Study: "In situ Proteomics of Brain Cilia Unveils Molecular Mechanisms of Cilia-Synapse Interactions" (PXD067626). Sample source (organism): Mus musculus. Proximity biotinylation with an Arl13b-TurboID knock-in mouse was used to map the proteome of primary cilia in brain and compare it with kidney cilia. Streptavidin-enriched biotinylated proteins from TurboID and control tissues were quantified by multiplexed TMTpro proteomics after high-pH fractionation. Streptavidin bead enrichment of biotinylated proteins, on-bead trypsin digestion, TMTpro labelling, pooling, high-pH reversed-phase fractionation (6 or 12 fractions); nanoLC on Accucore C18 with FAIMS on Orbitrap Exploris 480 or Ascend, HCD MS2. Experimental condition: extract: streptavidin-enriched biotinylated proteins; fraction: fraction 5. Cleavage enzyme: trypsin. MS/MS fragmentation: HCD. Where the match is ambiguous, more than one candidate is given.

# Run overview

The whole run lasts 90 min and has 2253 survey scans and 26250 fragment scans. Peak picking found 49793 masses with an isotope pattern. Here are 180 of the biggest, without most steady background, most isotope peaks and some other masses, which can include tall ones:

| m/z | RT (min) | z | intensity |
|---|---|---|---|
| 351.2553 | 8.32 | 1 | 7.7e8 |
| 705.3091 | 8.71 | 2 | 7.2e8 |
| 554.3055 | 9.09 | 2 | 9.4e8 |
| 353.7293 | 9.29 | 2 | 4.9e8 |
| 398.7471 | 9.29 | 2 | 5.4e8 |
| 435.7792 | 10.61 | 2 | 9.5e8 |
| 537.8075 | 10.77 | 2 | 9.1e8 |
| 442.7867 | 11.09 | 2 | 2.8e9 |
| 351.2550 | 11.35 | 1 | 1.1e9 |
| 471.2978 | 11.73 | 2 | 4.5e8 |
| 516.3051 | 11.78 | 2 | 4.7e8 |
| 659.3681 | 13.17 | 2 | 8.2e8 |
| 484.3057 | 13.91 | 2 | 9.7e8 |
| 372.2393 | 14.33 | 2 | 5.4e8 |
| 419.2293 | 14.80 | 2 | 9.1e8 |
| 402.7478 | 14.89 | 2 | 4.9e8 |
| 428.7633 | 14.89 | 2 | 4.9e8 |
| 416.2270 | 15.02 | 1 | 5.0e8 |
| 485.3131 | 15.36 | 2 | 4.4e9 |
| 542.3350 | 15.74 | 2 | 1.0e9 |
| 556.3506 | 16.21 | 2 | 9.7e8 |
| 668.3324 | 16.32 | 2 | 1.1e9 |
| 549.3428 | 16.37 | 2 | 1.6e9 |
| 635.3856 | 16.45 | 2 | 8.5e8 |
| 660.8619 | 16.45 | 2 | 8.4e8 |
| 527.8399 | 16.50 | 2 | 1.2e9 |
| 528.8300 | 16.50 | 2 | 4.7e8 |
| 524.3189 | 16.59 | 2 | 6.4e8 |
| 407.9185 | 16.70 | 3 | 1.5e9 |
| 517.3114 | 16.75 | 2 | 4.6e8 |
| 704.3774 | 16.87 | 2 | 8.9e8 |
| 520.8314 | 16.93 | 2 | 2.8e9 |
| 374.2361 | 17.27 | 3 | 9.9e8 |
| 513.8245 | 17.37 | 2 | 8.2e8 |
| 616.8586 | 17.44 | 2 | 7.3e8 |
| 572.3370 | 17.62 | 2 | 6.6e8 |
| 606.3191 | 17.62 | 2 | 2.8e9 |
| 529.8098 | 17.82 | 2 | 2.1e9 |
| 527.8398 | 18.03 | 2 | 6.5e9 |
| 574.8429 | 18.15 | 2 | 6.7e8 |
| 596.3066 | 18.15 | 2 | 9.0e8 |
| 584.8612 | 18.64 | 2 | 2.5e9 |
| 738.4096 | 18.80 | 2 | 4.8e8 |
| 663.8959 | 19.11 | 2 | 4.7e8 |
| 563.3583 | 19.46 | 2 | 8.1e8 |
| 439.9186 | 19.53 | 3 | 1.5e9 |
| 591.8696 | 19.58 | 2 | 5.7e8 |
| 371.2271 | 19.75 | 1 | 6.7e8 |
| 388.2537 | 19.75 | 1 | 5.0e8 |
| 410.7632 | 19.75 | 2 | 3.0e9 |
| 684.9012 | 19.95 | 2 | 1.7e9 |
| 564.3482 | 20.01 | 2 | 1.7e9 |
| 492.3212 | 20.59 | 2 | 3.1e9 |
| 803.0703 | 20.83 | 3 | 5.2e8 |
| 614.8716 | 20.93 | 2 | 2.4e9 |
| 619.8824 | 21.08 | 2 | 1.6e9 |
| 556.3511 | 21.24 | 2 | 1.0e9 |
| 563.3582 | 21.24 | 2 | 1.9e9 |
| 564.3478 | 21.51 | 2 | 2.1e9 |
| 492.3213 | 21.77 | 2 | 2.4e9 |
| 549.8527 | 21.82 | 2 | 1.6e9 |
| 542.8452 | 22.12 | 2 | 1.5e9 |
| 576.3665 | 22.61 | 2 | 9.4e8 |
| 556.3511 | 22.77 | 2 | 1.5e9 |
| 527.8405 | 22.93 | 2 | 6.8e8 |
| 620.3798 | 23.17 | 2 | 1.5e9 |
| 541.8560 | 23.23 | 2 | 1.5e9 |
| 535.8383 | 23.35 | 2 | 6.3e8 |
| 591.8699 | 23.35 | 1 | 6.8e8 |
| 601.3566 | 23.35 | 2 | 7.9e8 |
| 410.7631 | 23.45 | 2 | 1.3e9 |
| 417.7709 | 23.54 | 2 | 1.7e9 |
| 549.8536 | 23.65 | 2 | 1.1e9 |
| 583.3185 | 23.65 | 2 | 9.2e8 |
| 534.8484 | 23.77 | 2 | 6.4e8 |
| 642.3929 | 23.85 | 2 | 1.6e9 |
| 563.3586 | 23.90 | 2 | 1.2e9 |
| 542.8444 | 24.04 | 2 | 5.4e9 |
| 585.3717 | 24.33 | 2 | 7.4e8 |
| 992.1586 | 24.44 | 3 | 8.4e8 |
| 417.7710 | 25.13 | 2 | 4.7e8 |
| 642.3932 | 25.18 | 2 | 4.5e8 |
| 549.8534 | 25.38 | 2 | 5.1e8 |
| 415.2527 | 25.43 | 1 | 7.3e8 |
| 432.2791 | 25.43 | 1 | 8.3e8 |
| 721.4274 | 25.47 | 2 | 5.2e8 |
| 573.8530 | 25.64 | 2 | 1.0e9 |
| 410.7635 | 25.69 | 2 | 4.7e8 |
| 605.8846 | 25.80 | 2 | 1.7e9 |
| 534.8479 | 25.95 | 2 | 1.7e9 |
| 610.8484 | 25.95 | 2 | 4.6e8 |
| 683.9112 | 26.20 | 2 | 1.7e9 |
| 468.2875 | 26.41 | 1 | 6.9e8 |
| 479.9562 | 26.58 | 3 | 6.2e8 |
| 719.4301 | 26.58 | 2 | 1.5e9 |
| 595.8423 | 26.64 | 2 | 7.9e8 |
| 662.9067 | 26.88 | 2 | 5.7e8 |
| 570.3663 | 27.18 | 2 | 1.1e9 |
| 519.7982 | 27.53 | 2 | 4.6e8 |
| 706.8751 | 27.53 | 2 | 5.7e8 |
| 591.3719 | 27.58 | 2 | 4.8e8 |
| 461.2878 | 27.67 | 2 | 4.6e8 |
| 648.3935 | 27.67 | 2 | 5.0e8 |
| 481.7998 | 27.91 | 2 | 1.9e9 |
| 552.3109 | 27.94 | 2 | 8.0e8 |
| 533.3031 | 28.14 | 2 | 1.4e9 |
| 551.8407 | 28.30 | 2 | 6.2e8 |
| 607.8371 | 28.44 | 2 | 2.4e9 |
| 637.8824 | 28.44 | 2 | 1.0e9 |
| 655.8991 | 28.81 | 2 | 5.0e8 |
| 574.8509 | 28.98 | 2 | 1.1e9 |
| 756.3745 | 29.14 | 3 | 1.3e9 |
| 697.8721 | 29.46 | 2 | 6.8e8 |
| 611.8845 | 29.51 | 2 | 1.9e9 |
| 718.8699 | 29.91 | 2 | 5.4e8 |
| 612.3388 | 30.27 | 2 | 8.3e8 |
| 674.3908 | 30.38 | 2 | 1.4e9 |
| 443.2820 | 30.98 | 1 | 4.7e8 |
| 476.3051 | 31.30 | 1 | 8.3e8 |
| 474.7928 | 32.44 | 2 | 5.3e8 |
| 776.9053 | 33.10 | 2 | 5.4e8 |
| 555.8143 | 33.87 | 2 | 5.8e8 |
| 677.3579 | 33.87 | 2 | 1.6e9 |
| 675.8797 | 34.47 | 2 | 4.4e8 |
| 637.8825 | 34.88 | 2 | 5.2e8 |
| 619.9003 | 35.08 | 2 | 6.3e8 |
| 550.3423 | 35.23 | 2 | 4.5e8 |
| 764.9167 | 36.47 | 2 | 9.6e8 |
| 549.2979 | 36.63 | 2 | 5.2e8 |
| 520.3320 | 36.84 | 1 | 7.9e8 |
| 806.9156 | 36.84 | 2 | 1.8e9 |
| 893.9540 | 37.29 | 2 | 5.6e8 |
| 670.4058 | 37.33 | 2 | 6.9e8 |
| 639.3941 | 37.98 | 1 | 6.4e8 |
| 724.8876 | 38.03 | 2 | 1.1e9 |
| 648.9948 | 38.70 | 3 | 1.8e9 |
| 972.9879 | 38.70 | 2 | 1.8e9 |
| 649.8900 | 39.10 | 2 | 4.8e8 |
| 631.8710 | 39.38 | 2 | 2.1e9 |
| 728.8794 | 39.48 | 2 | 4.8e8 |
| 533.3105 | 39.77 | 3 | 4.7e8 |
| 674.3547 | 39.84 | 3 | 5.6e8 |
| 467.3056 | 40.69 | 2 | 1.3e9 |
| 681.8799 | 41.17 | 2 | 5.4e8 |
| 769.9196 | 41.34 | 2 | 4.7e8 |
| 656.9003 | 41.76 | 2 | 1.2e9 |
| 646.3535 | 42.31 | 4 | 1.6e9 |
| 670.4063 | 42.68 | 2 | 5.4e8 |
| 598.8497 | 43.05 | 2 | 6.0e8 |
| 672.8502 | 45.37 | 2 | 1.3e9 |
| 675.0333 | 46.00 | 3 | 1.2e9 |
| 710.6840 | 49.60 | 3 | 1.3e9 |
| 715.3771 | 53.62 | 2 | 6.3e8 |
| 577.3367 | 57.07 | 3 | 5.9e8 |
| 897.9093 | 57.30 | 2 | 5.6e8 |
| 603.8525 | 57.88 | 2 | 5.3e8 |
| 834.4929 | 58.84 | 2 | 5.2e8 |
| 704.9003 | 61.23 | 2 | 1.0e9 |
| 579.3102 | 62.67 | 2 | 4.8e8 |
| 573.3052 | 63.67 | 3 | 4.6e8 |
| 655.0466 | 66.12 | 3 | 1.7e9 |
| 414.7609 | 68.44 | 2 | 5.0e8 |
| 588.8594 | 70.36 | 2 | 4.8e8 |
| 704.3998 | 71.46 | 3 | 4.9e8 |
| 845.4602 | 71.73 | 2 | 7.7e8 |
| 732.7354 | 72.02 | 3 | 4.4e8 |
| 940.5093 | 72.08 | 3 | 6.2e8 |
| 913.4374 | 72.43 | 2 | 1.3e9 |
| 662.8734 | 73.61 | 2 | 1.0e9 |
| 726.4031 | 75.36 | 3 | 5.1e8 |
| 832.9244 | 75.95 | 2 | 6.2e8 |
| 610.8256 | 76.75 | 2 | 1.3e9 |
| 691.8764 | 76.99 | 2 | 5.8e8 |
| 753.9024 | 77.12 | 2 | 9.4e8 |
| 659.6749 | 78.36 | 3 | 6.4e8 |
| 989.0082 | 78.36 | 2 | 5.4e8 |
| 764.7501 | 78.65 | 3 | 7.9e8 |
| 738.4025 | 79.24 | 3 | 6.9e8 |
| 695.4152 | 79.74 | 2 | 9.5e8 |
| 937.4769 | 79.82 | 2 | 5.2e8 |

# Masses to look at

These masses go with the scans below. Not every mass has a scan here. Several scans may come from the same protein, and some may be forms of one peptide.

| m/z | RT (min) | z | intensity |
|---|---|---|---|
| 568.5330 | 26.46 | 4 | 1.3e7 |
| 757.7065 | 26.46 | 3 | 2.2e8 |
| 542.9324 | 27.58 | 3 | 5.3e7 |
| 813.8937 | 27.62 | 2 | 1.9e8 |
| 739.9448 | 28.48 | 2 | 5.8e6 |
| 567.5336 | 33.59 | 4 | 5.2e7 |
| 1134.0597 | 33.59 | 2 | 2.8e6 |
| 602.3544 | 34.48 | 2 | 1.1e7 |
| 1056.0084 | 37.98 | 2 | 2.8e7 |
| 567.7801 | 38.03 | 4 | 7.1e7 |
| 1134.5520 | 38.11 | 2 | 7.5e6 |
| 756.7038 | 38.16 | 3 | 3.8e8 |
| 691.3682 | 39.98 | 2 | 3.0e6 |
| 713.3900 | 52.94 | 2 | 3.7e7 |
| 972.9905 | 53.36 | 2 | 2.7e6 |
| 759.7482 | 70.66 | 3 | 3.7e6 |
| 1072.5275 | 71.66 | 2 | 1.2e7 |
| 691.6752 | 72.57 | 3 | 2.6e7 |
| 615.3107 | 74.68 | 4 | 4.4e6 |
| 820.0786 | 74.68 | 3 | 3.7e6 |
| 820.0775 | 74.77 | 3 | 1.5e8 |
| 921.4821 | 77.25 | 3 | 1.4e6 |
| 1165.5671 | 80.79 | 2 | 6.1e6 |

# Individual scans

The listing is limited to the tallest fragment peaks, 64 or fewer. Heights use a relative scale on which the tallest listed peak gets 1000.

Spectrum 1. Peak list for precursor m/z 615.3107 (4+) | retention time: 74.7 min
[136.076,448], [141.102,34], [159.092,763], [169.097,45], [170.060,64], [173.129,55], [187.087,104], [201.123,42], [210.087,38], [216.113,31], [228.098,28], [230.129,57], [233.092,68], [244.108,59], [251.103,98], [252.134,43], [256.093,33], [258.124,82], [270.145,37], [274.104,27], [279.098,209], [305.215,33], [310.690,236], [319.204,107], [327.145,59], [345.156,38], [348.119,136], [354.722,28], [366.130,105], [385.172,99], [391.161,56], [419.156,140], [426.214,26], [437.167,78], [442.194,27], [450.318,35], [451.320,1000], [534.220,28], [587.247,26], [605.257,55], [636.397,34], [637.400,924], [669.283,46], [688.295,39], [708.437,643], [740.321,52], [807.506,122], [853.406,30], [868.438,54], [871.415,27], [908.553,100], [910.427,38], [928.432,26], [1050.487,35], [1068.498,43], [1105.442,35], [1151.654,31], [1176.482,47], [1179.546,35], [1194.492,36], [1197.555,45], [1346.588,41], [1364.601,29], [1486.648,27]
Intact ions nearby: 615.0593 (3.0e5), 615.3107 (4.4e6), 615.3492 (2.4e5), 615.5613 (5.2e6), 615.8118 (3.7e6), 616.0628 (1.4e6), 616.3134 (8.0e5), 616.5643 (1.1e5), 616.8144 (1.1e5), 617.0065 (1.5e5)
First choice: YDSAPATDGSGTALGWTVAWK[+304.2071] [99%]
Peak annotations:
451.320	y1
637.400	y2
319.204	y2++
708.437	y3
354.722	y3++
807.506	y4
908.553	y5
1151.654	y7
279.098	b2
366.130	b3
437.167	b4
534.220	b5
605.257	b6
1194.492	b13
1364.601	b15
310.690	y2-NH3++
348.119	b3-H2O
419.156	b4-H2O
587.247	b6-H2O
688.295	b7-H2O
1105.442	b12-H2O
1176.482	b13-H2O
1346.588	b15-H2O
251.103	a2
141.102	internal-AP-CO
169.097	internal-AP
173.129	internal-TV-CO
201.123	internal-TV
216.113	internal-GW-CO
230.129	internal-AW-CO
244.108	internal-GW
252.134	internal-PAT-H2O
256.093	internal-DSA-H2O
258.124	internal-AW
270.145	internal-PAT
274.104	internal-DSA
327.145	internal-GWT-H2O
345.156	internal-GWT
385.172	internal-PATD
442.194	internal-PATDG
136.076	imm Y
159.092	imm W
305.215	whole tag

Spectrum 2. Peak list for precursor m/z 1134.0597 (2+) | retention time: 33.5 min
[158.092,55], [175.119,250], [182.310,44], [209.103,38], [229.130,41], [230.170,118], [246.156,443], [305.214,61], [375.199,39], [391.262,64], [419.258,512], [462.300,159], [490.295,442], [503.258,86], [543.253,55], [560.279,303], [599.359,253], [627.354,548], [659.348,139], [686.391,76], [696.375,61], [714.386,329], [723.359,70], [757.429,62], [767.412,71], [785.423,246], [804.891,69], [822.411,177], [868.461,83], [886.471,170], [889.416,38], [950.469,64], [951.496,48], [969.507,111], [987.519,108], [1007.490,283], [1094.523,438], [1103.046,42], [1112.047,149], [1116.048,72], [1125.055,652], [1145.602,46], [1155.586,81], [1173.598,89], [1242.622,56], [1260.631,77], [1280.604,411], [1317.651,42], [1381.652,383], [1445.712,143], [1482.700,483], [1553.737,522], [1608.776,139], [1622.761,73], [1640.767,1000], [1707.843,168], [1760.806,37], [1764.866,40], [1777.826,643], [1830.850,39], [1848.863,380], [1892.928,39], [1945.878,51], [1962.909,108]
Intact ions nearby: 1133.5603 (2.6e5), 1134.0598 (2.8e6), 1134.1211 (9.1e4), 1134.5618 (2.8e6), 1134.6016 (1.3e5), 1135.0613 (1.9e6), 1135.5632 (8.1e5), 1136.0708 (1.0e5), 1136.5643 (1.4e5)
First choice: [+304.2071]-NAHSATTWSGQYVGGAEAR [99%]
Peak annotations:
175.119	y1
246.156	y2
375.199	y3
503.258	y5
560.279	y6
659.348	y7
822.411	y8
950.469	y9
1007.490	y10
1094.523	y11
1280.604	y12
1381.652	y13
1482.700	y14
1553.737	y15
1640.767	y16
1777.826	y17
889.416	y17++
1848.863	y18
419.258	b1
490.295	b2
627.354	b3
714.386	b4
785.423	b5
886.471	b6
987.519	b7
1173.598	b8
1260.631	b9
1317.651	b10
1445.712	b11
723.359	b11++
1608.776	b12
804.891	b12++
1707.843	b13
1764.866	b14
1892.928	b16
158.092	y1-NH3
229.130	y2-NH3
543.253	y6-NH3
1622.761	y16-H2O
1760.806	y17-NH3
1830.850	y18-H2O
696.375	b4-H2O
767.412	b5-H2O
868.461	b6-H2O
969.507	b7-H2O
1155.586	b8-H2O
1242.622	b9-H2O
391.262	a1
462.300	a2
599.359	a3
686.391	a4
757.429	a5
1145.602	a8
1125.055	parent-H2O++
209.103	internal-AH
305.214	whole tag

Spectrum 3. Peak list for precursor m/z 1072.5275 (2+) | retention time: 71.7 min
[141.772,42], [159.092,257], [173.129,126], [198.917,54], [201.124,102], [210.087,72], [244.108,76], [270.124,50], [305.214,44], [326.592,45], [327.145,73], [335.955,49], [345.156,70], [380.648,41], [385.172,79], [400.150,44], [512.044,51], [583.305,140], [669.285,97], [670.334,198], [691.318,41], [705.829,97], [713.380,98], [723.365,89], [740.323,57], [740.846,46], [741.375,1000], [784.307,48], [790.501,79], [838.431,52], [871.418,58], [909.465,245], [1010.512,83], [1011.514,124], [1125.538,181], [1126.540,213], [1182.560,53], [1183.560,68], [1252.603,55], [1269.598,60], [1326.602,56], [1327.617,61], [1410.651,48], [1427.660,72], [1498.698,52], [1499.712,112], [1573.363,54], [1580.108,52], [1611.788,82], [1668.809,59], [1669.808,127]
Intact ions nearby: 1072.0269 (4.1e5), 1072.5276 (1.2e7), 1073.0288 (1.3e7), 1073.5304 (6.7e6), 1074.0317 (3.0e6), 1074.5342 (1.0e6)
First choice: [+304.2071]-YDSAPATDGSGTALGWTVA [99%]
Peak annotations:
583.305	b2
670.334	b3
741.375	b4
838.431	b5
909.465	b6
1010.512	b7
1125.538	b8
1182.560	b9
1269.598	b10
1326.602	b11
1427.660	b12
1498.698	b13
1611.788	b14
1668.809	b15
723.365	b4-H2O
713.380	a4
173.129	internal-TV-CO
201.124	internal-TV
244.108	internal-GW
327.145	internal-GWT-H2O
345.156	internal-GWT
385.172	internal-PATD
159.092	imm W
305.214	whole tag
1126.540	b8 isotope
1183.560	b9 isotope
1327.617	b11 isotope

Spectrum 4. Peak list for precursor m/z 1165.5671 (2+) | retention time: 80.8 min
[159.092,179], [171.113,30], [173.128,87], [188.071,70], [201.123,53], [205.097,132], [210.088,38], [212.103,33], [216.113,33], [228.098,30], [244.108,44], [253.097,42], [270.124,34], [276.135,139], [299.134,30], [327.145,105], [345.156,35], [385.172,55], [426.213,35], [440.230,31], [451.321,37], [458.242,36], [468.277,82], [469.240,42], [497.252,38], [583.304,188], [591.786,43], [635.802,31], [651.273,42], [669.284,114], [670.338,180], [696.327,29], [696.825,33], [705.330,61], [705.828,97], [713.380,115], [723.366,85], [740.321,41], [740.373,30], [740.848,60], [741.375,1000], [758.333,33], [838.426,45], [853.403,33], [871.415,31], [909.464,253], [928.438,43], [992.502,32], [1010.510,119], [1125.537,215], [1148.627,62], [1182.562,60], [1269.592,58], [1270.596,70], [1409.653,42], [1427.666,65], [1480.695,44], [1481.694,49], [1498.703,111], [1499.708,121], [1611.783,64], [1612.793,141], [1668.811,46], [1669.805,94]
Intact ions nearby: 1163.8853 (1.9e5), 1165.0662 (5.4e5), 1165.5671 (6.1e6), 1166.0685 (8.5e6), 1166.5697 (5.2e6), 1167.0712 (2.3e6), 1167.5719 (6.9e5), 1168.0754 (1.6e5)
Compared with scan 3, this peptide measures about 186.08 Da heavier. Shared peaks include that scan's b7, b8, b9, b10, b12, b13, b14 and b15.
First choice: [+304.2071]-YDSAPATDGSGTALGWTVAW [99%]
Peak annotations:
205.097	y1
276.135	y2
468.277	b1
583.304	b2
670.338	b3
741.375	b4
838.426	b5
909.464	b6
1010.510	b7
1125.537	b8
1182.562	b9
1269.592	b10
1427.666	b12
1498.703	b13
1611.783	b14
1668.811	b15
458.242	y4-H2O
723.366	b4-H2O
992.502	b7-H2O
1409.653	b12-H2O
1480.695	b13-H2O
713.380	a4
171.113	internal-LG
173.128	internal-TV-CO
201.123	internal-TV
216.113	internal-GW-CO
244.108	internal-GW
327.145	internal-GWT-H2O
345.156	internal-GWT
385.172	internal-PATD
159.092	imm W
1270.596	b10 isotope
1481.694	b13-H2O isotope
1499.708	b13 isotope

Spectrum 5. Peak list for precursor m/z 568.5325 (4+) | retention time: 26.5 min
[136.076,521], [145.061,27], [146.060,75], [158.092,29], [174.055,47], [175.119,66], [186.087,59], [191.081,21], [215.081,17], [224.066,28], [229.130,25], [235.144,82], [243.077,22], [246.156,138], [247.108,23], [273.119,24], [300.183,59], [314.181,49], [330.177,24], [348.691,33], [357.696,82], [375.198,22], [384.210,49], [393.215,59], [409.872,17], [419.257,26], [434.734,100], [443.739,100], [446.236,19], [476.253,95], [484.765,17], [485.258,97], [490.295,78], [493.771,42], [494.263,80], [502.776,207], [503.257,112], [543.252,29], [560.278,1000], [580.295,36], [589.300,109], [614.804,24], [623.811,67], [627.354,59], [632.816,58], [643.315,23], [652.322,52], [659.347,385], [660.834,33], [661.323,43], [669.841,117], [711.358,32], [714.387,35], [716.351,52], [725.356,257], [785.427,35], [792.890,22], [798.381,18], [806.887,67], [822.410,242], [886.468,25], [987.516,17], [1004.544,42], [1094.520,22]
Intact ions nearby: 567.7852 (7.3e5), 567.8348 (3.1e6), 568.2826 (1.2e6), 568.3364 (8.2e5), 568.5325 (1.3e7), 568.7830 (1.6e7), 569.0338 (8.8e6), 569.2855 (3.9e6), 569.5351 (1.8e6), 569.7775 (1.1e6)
Compared with scan 2, this peptide measures about 4.00 Da heavier. Recurring here: that scan's y1, y2, y3, y5, y6, y7, y8 and y11. Shifted by that mass, divided by the ion's charge: that scan's b11++ to 725.356, b12++ to 806.887.
First choice: [+304.2071]-NAHSATTW[+3.9949]SGQYVGGAEAR [90%]
Peak annotations:
175.119	y1
246.156	y2
375.198	y3
446.236	y4
503.257	y5
560.278	y6
659.347	y7
330.177	y7++
822.410	y8
1094.520	y11
419.257	b1
490.295	b2
627.354	b3
314.181	b3++
714.387	b4
357.696	b4++
785.427	b5
393.215	b5++
886.468	b6
443.739	b6++
987.516	b7
494.263	b7++
589.300	b8++
632.816	b9++
661.323	b10++
725.356	b11++
806.887	b12++
158.092	y1-NH3
229.130	y2-NH3
543.252	y6-NH3
348.691	b4-H2O++
384.210	b5-H2O++
434.734	b6-H2O++
485.258	b7-H2O++
580.295	b8-H2O++
623.811	b9-H2O++
652.322	b10-H2O++
716.351	b11-H2O++
798.381	b12-NH3++
145.061	internal-SG
186.087	internal-GQ
273.119	internal-SGQ
136.076	imm Y

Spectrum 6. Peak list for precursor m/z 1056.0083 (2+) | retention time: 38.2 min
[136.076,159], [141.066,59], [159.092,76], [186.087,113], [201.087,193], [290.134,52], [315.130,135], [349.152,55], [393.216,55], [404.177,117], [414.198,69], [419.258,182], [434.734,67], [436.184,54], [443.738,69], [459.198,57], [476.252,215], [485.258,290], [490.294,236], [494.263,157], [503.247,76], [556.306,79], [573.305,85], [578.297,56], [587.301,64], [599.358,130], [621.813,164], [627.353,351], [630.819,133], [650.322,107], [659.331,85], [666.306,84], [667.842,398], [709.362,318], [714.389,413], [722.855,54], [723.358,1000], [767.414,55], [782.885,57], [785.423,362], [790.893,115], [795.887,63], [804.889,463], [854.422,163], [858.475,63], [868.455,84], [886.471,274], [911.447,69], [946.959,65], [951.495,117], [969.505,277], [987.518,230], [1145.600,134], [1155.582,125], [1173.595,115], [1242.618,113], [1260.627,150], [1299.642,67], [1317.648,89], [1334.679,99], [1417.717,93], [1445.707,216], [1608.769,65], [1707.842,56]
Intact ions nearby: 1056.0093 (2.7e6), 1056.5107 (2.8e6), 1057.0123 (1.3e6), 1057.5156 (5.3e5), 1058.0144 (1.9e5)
Relative to scan 2, this peptide measures about 156.10 Da lighter. The peaks in common include scan 2's b8, b9, b10, b11, b11++, b12, b12++ and b13. Moved by the same mass: scan 2's y6 to 404.177 (y5 here), y7 to 503.247 (y6 here), y8 to 666.306 (y7 here).
First choice: [+304.2071]-NAHSATTWSGQYVGGAEA [99%]
Peak annotations:
290.134	y3
404.177	y5
503.247	y6
666.306	y7
419.258	b1
490.294	b2
627.353	b3
714.389	b4
785.423	b5
886.471	b6
987.518	b7
1173.595	b8
1260.627	b9
630.819	b9++
1317.648	b10
659.331	b10++
1445.707	b11
723.358	b11++
1608.769	b12
804.889	b12++
1707.842	b13
854.422	b13++
911.447	b15++
946.959	b16++
201.087	y2-H2O
767.414	b5-H2O
868.455	b6-H2O
969.505	b7-H2O
1155.582	b8-H2O
1242.618	b9-H2O
621.813	b9-H2O++
1299.642	b10-H2O
650.322	b10-H2O++
795.887	b12-H2O++
599.358	a3
858.475	a6
1145.600	a8
1417.717	a11
186.087	internal-GQ
315.130	internal-GGAE
349.152	internal-GQY
436.184	internal-SGQY
459.198	internal-WSGQ
136.076	imm Y
159.092	imm W

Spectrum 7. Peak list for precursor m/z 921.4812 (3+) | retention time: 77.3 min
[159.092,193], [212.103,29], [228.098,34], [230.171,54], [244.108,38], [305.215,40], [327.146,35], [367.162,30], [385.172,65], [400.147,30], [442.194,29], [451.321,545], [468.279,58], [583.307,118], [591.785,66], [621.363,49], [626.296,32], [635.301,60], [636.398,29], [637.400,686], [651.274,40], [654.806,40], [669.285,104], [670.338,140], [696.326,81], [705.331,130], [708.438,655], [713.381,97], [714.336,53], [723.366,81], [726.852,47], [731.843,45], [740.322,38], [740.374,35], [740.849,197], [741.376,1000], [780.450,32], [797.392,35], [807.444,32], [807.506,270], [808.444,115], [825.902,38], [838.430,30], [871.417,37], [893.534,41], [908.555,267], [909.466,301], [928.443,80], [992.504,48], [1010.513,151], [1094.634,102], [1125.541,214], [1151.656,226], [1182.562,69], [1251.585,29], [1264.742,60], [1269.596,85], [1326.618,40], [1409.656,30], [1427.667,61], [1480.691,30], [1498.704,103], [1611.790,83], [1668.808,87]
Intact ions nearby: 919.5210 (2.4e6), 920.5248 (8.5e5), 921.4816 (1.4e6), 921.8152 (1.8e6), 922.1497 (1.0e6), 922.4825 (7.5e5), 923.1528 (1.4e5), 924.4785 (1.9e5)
Against scan 1, this peptide measures about 304.21 Da heavier. Recurring here: scan 1's y1, y2, y3, y4, y5 and y7. Shifted by that mass: scan 1's b2 to 583.307, b3 to 670.338, b4 to 741.376, b5 to 838.430, b6 to 909.466.
First choice: [+304.2071]-YDSAPATDGSGTALGWTVAWK[+304.2071] [99%]
Peak annotations:
451.321	y1
637.400	y2
708.438	y3
807.506	y4
908.555	y5
1094.634	y6
1151.656	y7
1264.742	y8
468.279	b1
583.307	b2
670.338	b3
741.376	b4
838.430	b5
909.466	b6
1010.513	b7
1125.541	b8
1182.562	b9
1269.596	b10
1326.618	b11
1427.667	b12
1498.704	b13
1611.790	b14
1668.808	b15
723.366	b4-H2O
992.504	b7-H2O
1251.585	b10-H2O
1409.656	b12-H2O
1480.691	b13-H2O
713.381	a4
244.108	internal-GW
385.172	internal-PATD
442.194	internal-PATDG
159.092	imm W
305.215	whole tag

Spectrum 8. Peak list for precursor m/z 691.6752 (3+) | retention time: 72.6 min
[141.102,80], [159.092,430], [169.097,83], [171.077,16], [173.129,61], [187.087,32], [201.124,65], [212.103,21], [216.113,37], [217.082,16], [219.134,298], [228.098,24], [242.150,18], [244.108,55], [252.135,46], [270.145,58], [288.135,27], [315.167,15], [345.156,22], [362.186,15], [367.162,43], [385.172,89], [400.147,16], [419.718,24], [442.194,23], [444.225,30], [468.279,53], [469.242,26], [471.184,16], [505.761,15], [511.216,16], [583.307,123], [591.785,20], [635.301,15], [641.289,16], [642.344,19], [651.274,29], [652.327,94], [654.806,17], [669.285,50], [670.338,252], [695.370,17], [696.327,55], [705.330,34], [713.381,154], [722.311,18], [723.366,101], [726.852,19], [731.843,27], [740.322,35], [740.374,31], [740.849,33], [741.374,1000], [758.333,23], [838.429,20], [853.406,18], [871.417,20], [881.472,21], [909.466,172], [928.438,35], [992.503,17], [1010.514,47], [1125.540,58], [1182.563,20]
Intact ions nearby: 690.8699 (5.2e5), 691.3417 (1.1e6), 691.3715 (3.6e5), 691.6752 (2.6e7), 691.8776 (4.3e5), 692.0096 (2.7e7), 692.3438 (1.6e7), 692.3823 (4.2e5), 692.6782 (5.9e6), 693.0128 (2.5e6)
Compared with scan 3, this peptide measures about 71.04 Da lighter. The peaks in common include scan 3's b2, b3, b4, b5, b6, b7, b8 and b9.
First choice: [+304.2071]-YDSAPATDGSGTALGWTV [99%]
Peak annotations:
219.134	y2
468.279	b1
583.307	b2
670.338	b3
741.374	b4
838.429	b5
909.466	b6
1010.514	b7
1125.540	b8
1182.563	b9
201.124	y2-H2O
444.225	y4-H2O
652.327	b3-H2O
723.366	b4-H2O
992.503	b7-H2O
642.344	a3
713.381	a4
881.472	a6
141.102	internal-AP-CO
169.097	internal-AP
216.113	internal-GW-CO
217.082	internal-TD
242.150	internal-ALG
244.108	internal-GW
252.135	internal-PAT-H2O
270.145	internal-PAT
288.135	internal-WT
345.156	internal-GWT
385.172	internal-PATD
442.194	internal-PATDG
159.092	imm W

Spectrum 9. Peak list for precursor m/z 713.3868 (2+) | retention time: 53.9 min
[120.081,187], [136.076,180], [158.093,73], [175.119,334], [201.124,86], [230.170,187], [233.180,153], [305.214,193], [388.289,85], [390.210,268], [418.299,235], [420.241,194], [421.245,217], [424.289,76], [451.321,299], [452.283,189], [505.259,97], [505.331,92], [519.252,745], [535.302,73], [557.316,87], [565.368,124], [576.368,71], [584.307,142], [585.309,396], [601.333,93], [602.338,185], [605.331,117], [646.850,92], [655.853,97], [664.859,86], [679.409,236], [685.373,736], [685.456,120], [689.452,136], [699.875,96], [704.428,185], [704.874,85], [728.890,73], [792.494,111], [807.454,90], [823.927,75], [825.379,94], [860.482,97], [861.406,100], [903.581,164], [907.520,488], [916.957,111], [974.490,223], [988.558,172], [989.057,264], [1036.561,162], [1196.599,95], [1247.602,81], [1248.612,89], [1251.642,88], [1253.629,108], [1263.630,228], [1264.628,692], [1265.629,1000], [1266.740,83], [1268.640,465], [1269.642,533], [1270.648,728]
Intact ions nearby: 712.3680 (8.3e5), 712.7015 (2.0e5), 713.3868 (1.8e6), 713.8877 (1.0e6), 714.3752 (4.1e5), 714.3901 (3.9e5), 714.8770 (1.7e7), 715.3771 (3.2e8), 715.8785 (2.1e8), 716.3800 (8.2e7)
First choice: [+304.2071]-FLNIDESQR [99%]
Peak annotations:
175.119	y1
390.210	y3
519.252	y4
861.406	y7
974.490	y8
452.283	b1
565.368	b2
679.409	b3
792.494	b4
907.520	b5
1036.561	b6
158.093	y1-NH3
424.289	a1
704.874	parent-NH3++
120.081	imm F
305.214	whole tag

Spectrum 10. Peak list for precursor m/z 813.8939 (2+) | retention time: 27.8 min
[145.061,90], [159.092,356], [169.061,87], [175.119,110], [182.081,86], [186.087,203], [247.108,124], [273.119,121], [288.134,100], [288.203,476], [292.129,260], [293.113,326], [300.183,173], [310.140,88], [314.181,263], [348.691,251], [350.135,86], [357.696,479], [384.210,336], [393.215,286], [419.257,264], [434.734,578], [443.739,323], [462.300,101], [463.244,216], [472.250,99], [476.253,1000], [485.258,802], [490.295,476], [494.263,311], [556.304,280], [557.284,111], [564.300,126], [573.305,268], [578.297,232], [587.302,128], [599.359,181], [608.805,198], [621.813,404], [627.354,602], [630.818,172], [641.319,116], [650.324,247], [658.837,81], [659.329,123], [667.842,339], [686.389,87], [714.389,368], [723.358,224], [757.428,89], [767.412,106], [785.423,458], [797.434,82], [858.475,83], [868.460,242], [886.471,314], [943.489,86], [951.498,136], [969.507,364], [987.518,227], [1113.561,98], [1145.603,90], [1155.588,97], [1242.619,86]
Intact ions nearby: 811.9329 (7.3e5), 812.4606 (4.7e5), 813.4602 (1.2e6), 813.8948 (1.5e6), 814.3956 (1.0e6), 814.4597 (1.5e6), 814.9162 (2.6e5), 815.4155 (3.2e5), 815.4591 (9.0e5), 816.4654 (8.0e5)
Compared with scan 6, this peptide measures about 484.23 Da lighter. The peaks in common include that scan's b3, b4, b5, b6, b7, b9++, b10++ and b11++. Shifted by that mass: that scan's y7 to 182.081 (y1 here).
First choice: [+304.2071]-NAHSATTWSGQY [99%]
Peak annotations:
182.081	y1
310.140	y2
419.257	b1
490.295	b2
627.354	b3
714.389	b4
785.423	b5
886.471	b6
443.739	b6++
987.518	b7
494.263	b7++
587.302	b8++
630.818	b9++
659.329	b10++
723.358	b11++
292.129	y2-H2O
293.113	y2-NH3
350.135	y3-NH3
767.412	b5-H2O
868.460	b6-H2O
434.734	b6-H2O++
969.507	b7-H2O
485.258	b7-H2O++
1155.588	b8-H2O
578.297	b8-H2O++
1242.619	b9-H2O
621.813	b9-H2O++
650.324	b10-H2O++
462.300	a2
599.359	a3
686.389	a4
757.428	a5
858.475	a6
145.061	internal-SG
186.087	internal-GQ
273.119	internal-SGQ
288.134	internal-TW
159.092	imm W

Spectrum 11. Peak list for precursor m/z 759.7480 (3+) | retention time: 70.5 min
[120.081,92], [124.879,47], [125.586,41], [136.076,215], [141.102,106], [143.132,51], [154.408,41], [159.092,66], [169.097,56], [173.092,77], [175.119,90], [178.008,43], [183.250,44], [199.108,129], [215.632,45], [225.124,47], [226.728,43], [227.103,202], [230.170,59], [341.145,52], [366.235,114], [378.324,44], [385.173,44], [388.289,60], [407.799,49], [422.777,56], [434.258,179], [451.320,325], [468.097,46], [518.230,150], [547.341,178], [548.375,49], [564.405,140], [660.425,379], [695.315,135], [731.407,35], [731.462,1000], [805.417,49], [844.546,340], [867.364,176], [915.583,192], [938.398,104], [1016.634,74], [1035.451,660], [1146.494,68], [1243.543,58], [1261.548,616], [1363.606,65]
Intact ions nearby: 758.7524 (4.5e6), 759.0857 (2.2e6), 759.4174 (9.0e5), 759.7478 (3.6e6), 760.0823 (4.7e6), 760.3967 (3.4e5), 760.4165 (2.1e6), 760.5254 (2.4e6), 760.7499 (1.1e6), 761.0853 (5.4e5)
First choice: no reliable match

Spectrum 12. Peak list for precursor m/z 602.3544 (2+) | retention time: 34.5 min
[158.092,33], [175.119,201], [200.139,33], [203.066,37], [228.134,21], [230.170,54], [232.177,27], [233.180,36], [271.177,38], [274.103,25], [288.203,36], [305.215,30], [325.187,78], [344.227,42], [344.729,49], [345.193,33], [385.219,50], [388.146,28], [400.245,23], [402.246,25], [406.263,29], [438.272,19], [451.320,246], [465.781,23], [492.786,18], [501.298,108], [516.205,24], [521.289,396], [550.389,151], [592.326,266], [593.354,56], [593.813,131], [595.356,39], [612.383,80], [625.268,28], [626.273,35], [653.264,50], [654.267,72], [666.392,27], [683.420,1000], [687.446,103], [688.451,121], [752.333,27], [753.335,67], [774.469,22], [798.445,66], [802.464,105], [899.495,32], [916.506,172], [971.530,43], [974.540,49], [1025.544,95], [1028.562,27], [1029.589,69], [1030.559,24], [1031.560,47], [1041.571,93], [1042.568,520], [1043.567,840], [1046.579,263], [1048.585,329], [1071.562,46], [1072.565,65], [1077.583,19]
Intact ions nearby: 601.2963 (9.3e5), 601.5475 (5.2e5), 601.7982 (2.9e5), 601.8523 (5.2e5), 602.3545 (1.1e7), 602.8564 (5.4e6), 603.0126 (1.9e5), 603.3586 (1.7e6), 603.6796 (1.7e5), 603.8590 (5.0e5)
First choice: [+304.2071]-TDAPLNIR [99%]
Peak annotations:
175.119	y1
288.203	y2
402.246	y3
612.383	y5
683.420	y6
798.445	y7
406.263	b1
521.289	b2
592.326	b3
802.464	b5
916.506	b6
1029.589	b7
158.092	y1-NH3
271.177	y2-NH3
385.219	y3-NH3
595.356	y5-NH3
666.392	y6-NH3
774.469	a5
593.354	parent-H2O++
325.187	internal-PLN
438.272	internal-PLNI
305.215	whole tag

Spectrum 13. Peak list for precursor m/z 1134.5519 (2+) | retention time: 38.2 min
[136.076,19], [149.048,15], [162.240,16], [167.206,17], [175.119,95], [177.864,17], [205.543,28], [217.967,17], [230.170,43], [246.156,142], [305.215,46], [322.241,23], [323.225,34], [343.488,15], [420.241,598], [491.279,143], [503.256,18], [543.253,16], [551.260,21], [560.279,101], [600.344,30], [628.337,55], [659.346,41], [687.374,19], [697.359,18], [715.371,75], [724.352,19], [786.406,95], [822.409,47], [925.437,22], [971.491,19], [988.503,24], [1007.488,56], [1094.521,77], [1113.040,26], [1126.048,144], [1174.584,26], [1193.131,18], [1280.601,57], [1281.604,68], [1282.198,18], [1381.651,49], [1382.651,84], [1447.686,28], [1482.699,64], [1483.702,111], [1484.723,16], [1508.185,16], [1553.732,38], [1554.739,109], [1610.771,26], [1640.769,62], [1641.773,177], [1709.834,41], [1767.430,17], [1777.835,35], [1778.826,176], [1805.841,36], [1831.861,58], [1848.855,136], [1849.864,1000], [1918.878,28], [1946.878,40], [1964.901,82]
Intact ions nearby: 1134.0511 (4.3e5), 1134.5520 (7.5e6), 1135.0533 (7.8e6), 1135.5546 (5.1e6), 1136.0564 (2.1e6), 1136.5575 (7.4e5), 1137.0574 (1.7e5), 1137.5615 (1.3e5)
Compared with scan 2, the neutral mass is about 0.98 Da heavier. Recurring here: that scan's y11, y12, y13, y14, y15, y16, y17 and y18. Shifted by that mass: scan 2's b1 to 420.241, b2 to 491.279, b3 to 628.337, b4 to 715.371, b5 to 786.406.
First choice: [+304.2071]-N[+0.9840]AHSATTWSGQYVGGAEAR [99%]
Peak annotations:
175.119	y1
246.156	y2
503.256	y5
560.279	y6
659.346	y7
822.409	y8
1007.488	y10
1094.521	y11
1280.601	y12
1381.651	y13
1482.699	y14
1553.732	y15
1640.769	y16
1777.835	y17
1848.855	y18
420.241	b1
491.279	b2
628.337	b3
715.371	b4
786.406	b5
988.503	b7
1174.584	b8
543.253	y6-NH3
697.359	b4-H2O
1805.841	b15-NH3
600.344	a3
687.374	a4
1126.048	parent-NH3++
136.076	imm Y
305.215	whole tag
1281.604	y12 isotope
1483.702	y14 isotope

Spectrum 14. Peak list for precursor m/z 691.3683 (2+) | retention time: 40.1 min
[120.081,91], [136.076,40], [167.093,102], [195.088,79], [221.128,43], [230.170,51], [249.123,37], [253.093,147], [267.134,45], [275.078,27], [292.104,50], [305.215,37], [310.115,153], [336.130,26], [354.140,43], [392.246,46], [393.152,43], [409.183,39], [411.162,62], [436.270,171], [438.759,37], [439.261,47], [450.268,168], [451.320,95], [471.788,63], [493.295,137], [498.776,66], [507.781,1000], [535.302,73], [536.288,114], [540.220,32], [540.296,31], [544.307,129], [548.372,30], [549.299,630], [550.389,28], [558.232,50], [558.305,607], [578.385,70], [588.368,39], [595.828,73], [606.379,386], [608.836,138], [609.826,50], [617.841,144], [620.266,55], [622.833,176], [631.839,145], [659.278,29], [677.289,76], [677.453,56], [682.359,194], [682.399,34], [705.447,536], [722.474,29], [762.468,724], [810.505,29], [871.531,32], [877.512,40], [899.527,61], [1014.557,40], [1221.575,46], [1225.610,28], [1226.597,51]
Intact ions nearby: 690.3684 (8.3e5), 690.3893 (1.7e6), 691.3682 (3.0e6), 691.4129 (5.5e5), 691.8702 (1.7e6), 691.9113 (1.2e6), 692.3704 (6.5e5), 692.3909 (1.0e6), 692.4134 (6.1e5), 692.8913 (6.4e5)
First choice: [+304.2071]-STLVGHDTFT [99%]
Peak annotations:
267.134	y2
620.266	y5
677.289	y6
392.246	b1
493.295	b2
606.379	b3
705.447	b4
762.468	b5
899.527	b6
450.268	b6++
1014.557	b7
507.781	b7++
558.305	b8++
631.839	b9++
249.123	y2-H2O
659.278	y6-H2O
588.368	b3-H2O
498.776	b7-H2O++
549.299	b8-H2O++
622.833	b9-H2O++
578.385	a3
677.453	a4
871.531	a6
682.359	parent-H2O++
167.093	internal-GH-CO
195.088	internal-GH
253.093	internal-HD
310.115	internal-GHD
336.130	internal-HDT-H2O
354.140	internal-HDT
409.183	internal-VGHD
411.162	internal-GHDT
120.081	imm F
305.215	whole tag

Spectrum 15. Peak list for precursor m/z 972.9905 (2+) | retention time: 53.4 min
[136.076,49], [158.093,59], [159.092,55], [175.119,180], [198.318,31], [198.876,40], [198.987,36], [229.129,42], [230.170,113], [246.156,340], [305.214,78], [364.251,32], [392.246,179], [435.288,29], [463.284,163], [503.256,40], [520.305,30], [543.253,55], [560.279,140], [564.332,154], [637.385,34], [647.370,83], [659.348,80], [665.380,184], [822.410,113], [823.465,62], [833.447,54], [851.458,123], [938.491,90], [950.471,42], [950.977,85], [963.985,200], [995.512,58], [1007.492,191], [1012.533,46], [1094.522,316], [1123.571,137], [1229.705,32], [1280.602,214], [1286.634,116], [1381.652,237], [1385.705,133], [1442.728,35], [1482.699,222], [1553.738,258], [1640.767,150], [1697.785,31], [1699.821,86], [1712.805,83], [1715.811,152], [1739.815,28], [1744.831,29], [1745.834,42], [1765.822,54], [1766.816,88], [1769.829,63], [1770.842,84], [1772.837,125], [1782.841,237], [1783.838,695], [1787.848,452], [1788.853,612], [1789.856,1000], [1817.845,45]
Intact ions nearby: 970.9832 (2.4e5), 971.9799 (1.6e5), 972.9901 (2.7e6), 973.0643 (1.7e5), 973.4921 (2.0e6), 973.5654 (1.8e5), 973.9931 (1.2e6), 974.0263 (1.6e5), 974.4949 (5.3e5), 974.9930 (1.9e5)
Relative to scan 2, this peptide measures about 322.14 Da lighter. The peaks in common include scan 2's y8, y9, y10, y11, y12, y13, y14 and y15. Shifted by that mass: scan 2's b4 to 392.246 (b1 here), b5 to 463.284 (b2 here), b6 to 564.332 (b3 here), b7 to 665.380 (b4 here), b8 to 851.458 (b5 here).
First choice: [+304.2071]-SATTWSGQYVGGAEAR [99%]
Peak annotations:
175.119	y1
246.156	y2
503.256	y5
560.279	y6
659.348	y7
822.410	y8
950.471	y9
1007.492	y10
1094.522	y11
1280.602	y12
1381.652	y13
1482.699	y14
1553.738	y15
392.246	b1
463.284	b2
564.332	b3
665.380	b4
851.458	b5
938.491	b6
995.512	b7
1123.571	b8
1286.634	b9
1385.705	b10
1442.728	b11
1699.821	b14
158.093	y1-NH3
229.129	y2-NH3
543.253	y6-NH3
647.370	b4-H2O
833.447	b5-H2O
364.251	a1
435.288	a2
637.385	a4
823.465	a5
963.985	parent-H2O++
136.076	imm Y
159.092	imm W
305.214	whole tag

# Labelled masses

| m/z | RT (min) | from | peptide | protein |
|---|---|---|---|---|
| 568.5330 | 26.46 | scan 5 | [+304.2071]-NAHSATTW[+3.9949]SGQYVGGAEAR | Streptavidin (P22629) of Streptomyces avidinii, a contaminant |
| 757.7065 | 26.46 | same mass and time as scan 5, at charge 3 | [+304.2071]-NAHSATTW[+3.9949]SGQYVGGAEAR | Streptavidin (P22629) of Streptomyces avidinii, a contaminant |
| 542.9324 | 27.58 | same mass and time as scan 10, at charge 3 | [+304.2071]-NAHSATTWSGQY | Streptavidin (P22629) of Streptomyces avidinii, a contaminant |
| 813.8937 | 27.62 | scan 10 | [+304.2071]-NAHSATTWSGQY | Streptavidin (P22629) of Streptomyces avidinii, a contaminant |
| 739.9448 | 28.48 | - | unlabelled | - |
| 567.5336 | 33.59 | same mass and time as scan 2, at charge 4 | [+304.2071]-NAHSATTWSGQYVGGAEAR | Streptavidin (P22629) of Streptomyces avidinii, a contaminant |
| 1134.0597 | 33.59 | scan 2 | [+304.2071]-NAHSATTWSGQYVGGAEAR | Streptavidin (P22629) of Streptomyces avidinii, a contaminant |
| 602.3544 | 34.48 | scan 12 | [+304.2071]-TDAPLNIR | Trap1 |
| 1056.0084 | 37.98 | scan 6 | [+304.2071]-NAHSATTWSGQYVGGAEA | Streptavidin (P22629) of Streptomyces avidinii, a contaminant |
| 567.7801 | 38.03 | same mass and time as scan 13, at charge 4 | [+304.2071]-N[+0.9840]AHSATTWSGQYVGGAEAR | Streptavidin (P22629) of Streptomyces avidinii, a contaminant |
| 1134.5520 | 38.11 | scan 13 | [+304.2071]-N[+0.9840]AHSATTWSGQYVGGAEAR | Streptavidin (P22629) of Streptomyces avidinii, a contaminant |
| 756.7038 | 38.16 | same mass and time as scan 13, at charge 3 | [+304.2071]-N[+0.9840]AHSATTWSGQYVGGAEAR | Streptavidin (P22629) of Streptomyces avidinii, a contaminant |
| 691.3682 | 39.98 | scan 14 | [+304.2071]-STLVGHDTFT | Streptavidin (P22629) of Streptomyces avidinii, a contaminant |
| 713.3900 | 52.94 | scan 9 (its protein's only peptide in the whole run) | [+304.2071]-FLNIDESQR | Arhgap1 (rests on one peptide) |
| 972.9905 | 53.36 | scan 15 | [+304.2071]-SATTWSGQYVGGAEAR | Streptavidin (P22629) of Streptomyces avidinii, a contaminant |
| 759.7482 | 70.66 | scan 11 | unlabelled | - |
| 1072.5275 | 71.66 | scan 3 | [+304.2071]-YDSAPATDGSGTALGWTVA | Streptavidin (P22629) of Streptomyces avidinii, a contaminant |
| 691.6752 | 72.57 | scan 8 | [+304.2071]-YDSAPATDGSGTALGWTV | Streptavidin (P22629) of Streptomyces avidinii, a contaminant |
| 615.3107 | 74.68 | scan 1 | YDSAPATDGSGTALGWTVAWK[+304.2071] | Streptavidin (P22629) of Streptomyces avidinii, a contaminant |
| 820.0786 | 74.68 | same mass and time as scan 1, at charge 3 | YDSAPATDGSGTALGWTVAWK[+304.2071] | Streptavidin (P22629) of Streptomyces avidinii, a contaminant |
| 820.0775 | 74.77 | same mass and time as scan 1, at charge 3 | YDSAPATDGSGTALGWTVAWK[+304.2071] | Streptavidin (P22629) of Streptomyces avidinii, a contaminant |
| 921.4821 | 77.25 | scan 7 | [+304.2071]-YDSAPATDGSGTALGWTVAWK[+304.2071] | Streptavidin (P22629) of Streptomyces avidinii, a contaminant |
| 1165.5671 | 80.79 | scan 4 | [+304.2071]-YDSAPATDGSGTALGWTVAW | Streptavidin (P22629) of Streptomyces avidinii, a contaminant |

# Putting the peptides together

- Scans 1, 2, 3, 4, 5, 6, 7, 8, 10, 13, 14 and 15: 9 peptides of Streptavidin (P22629, Streptomyces avidinii), a common contaminant. These scans cover residues 84-104, 109-127 and 146-155 of its 183 residues.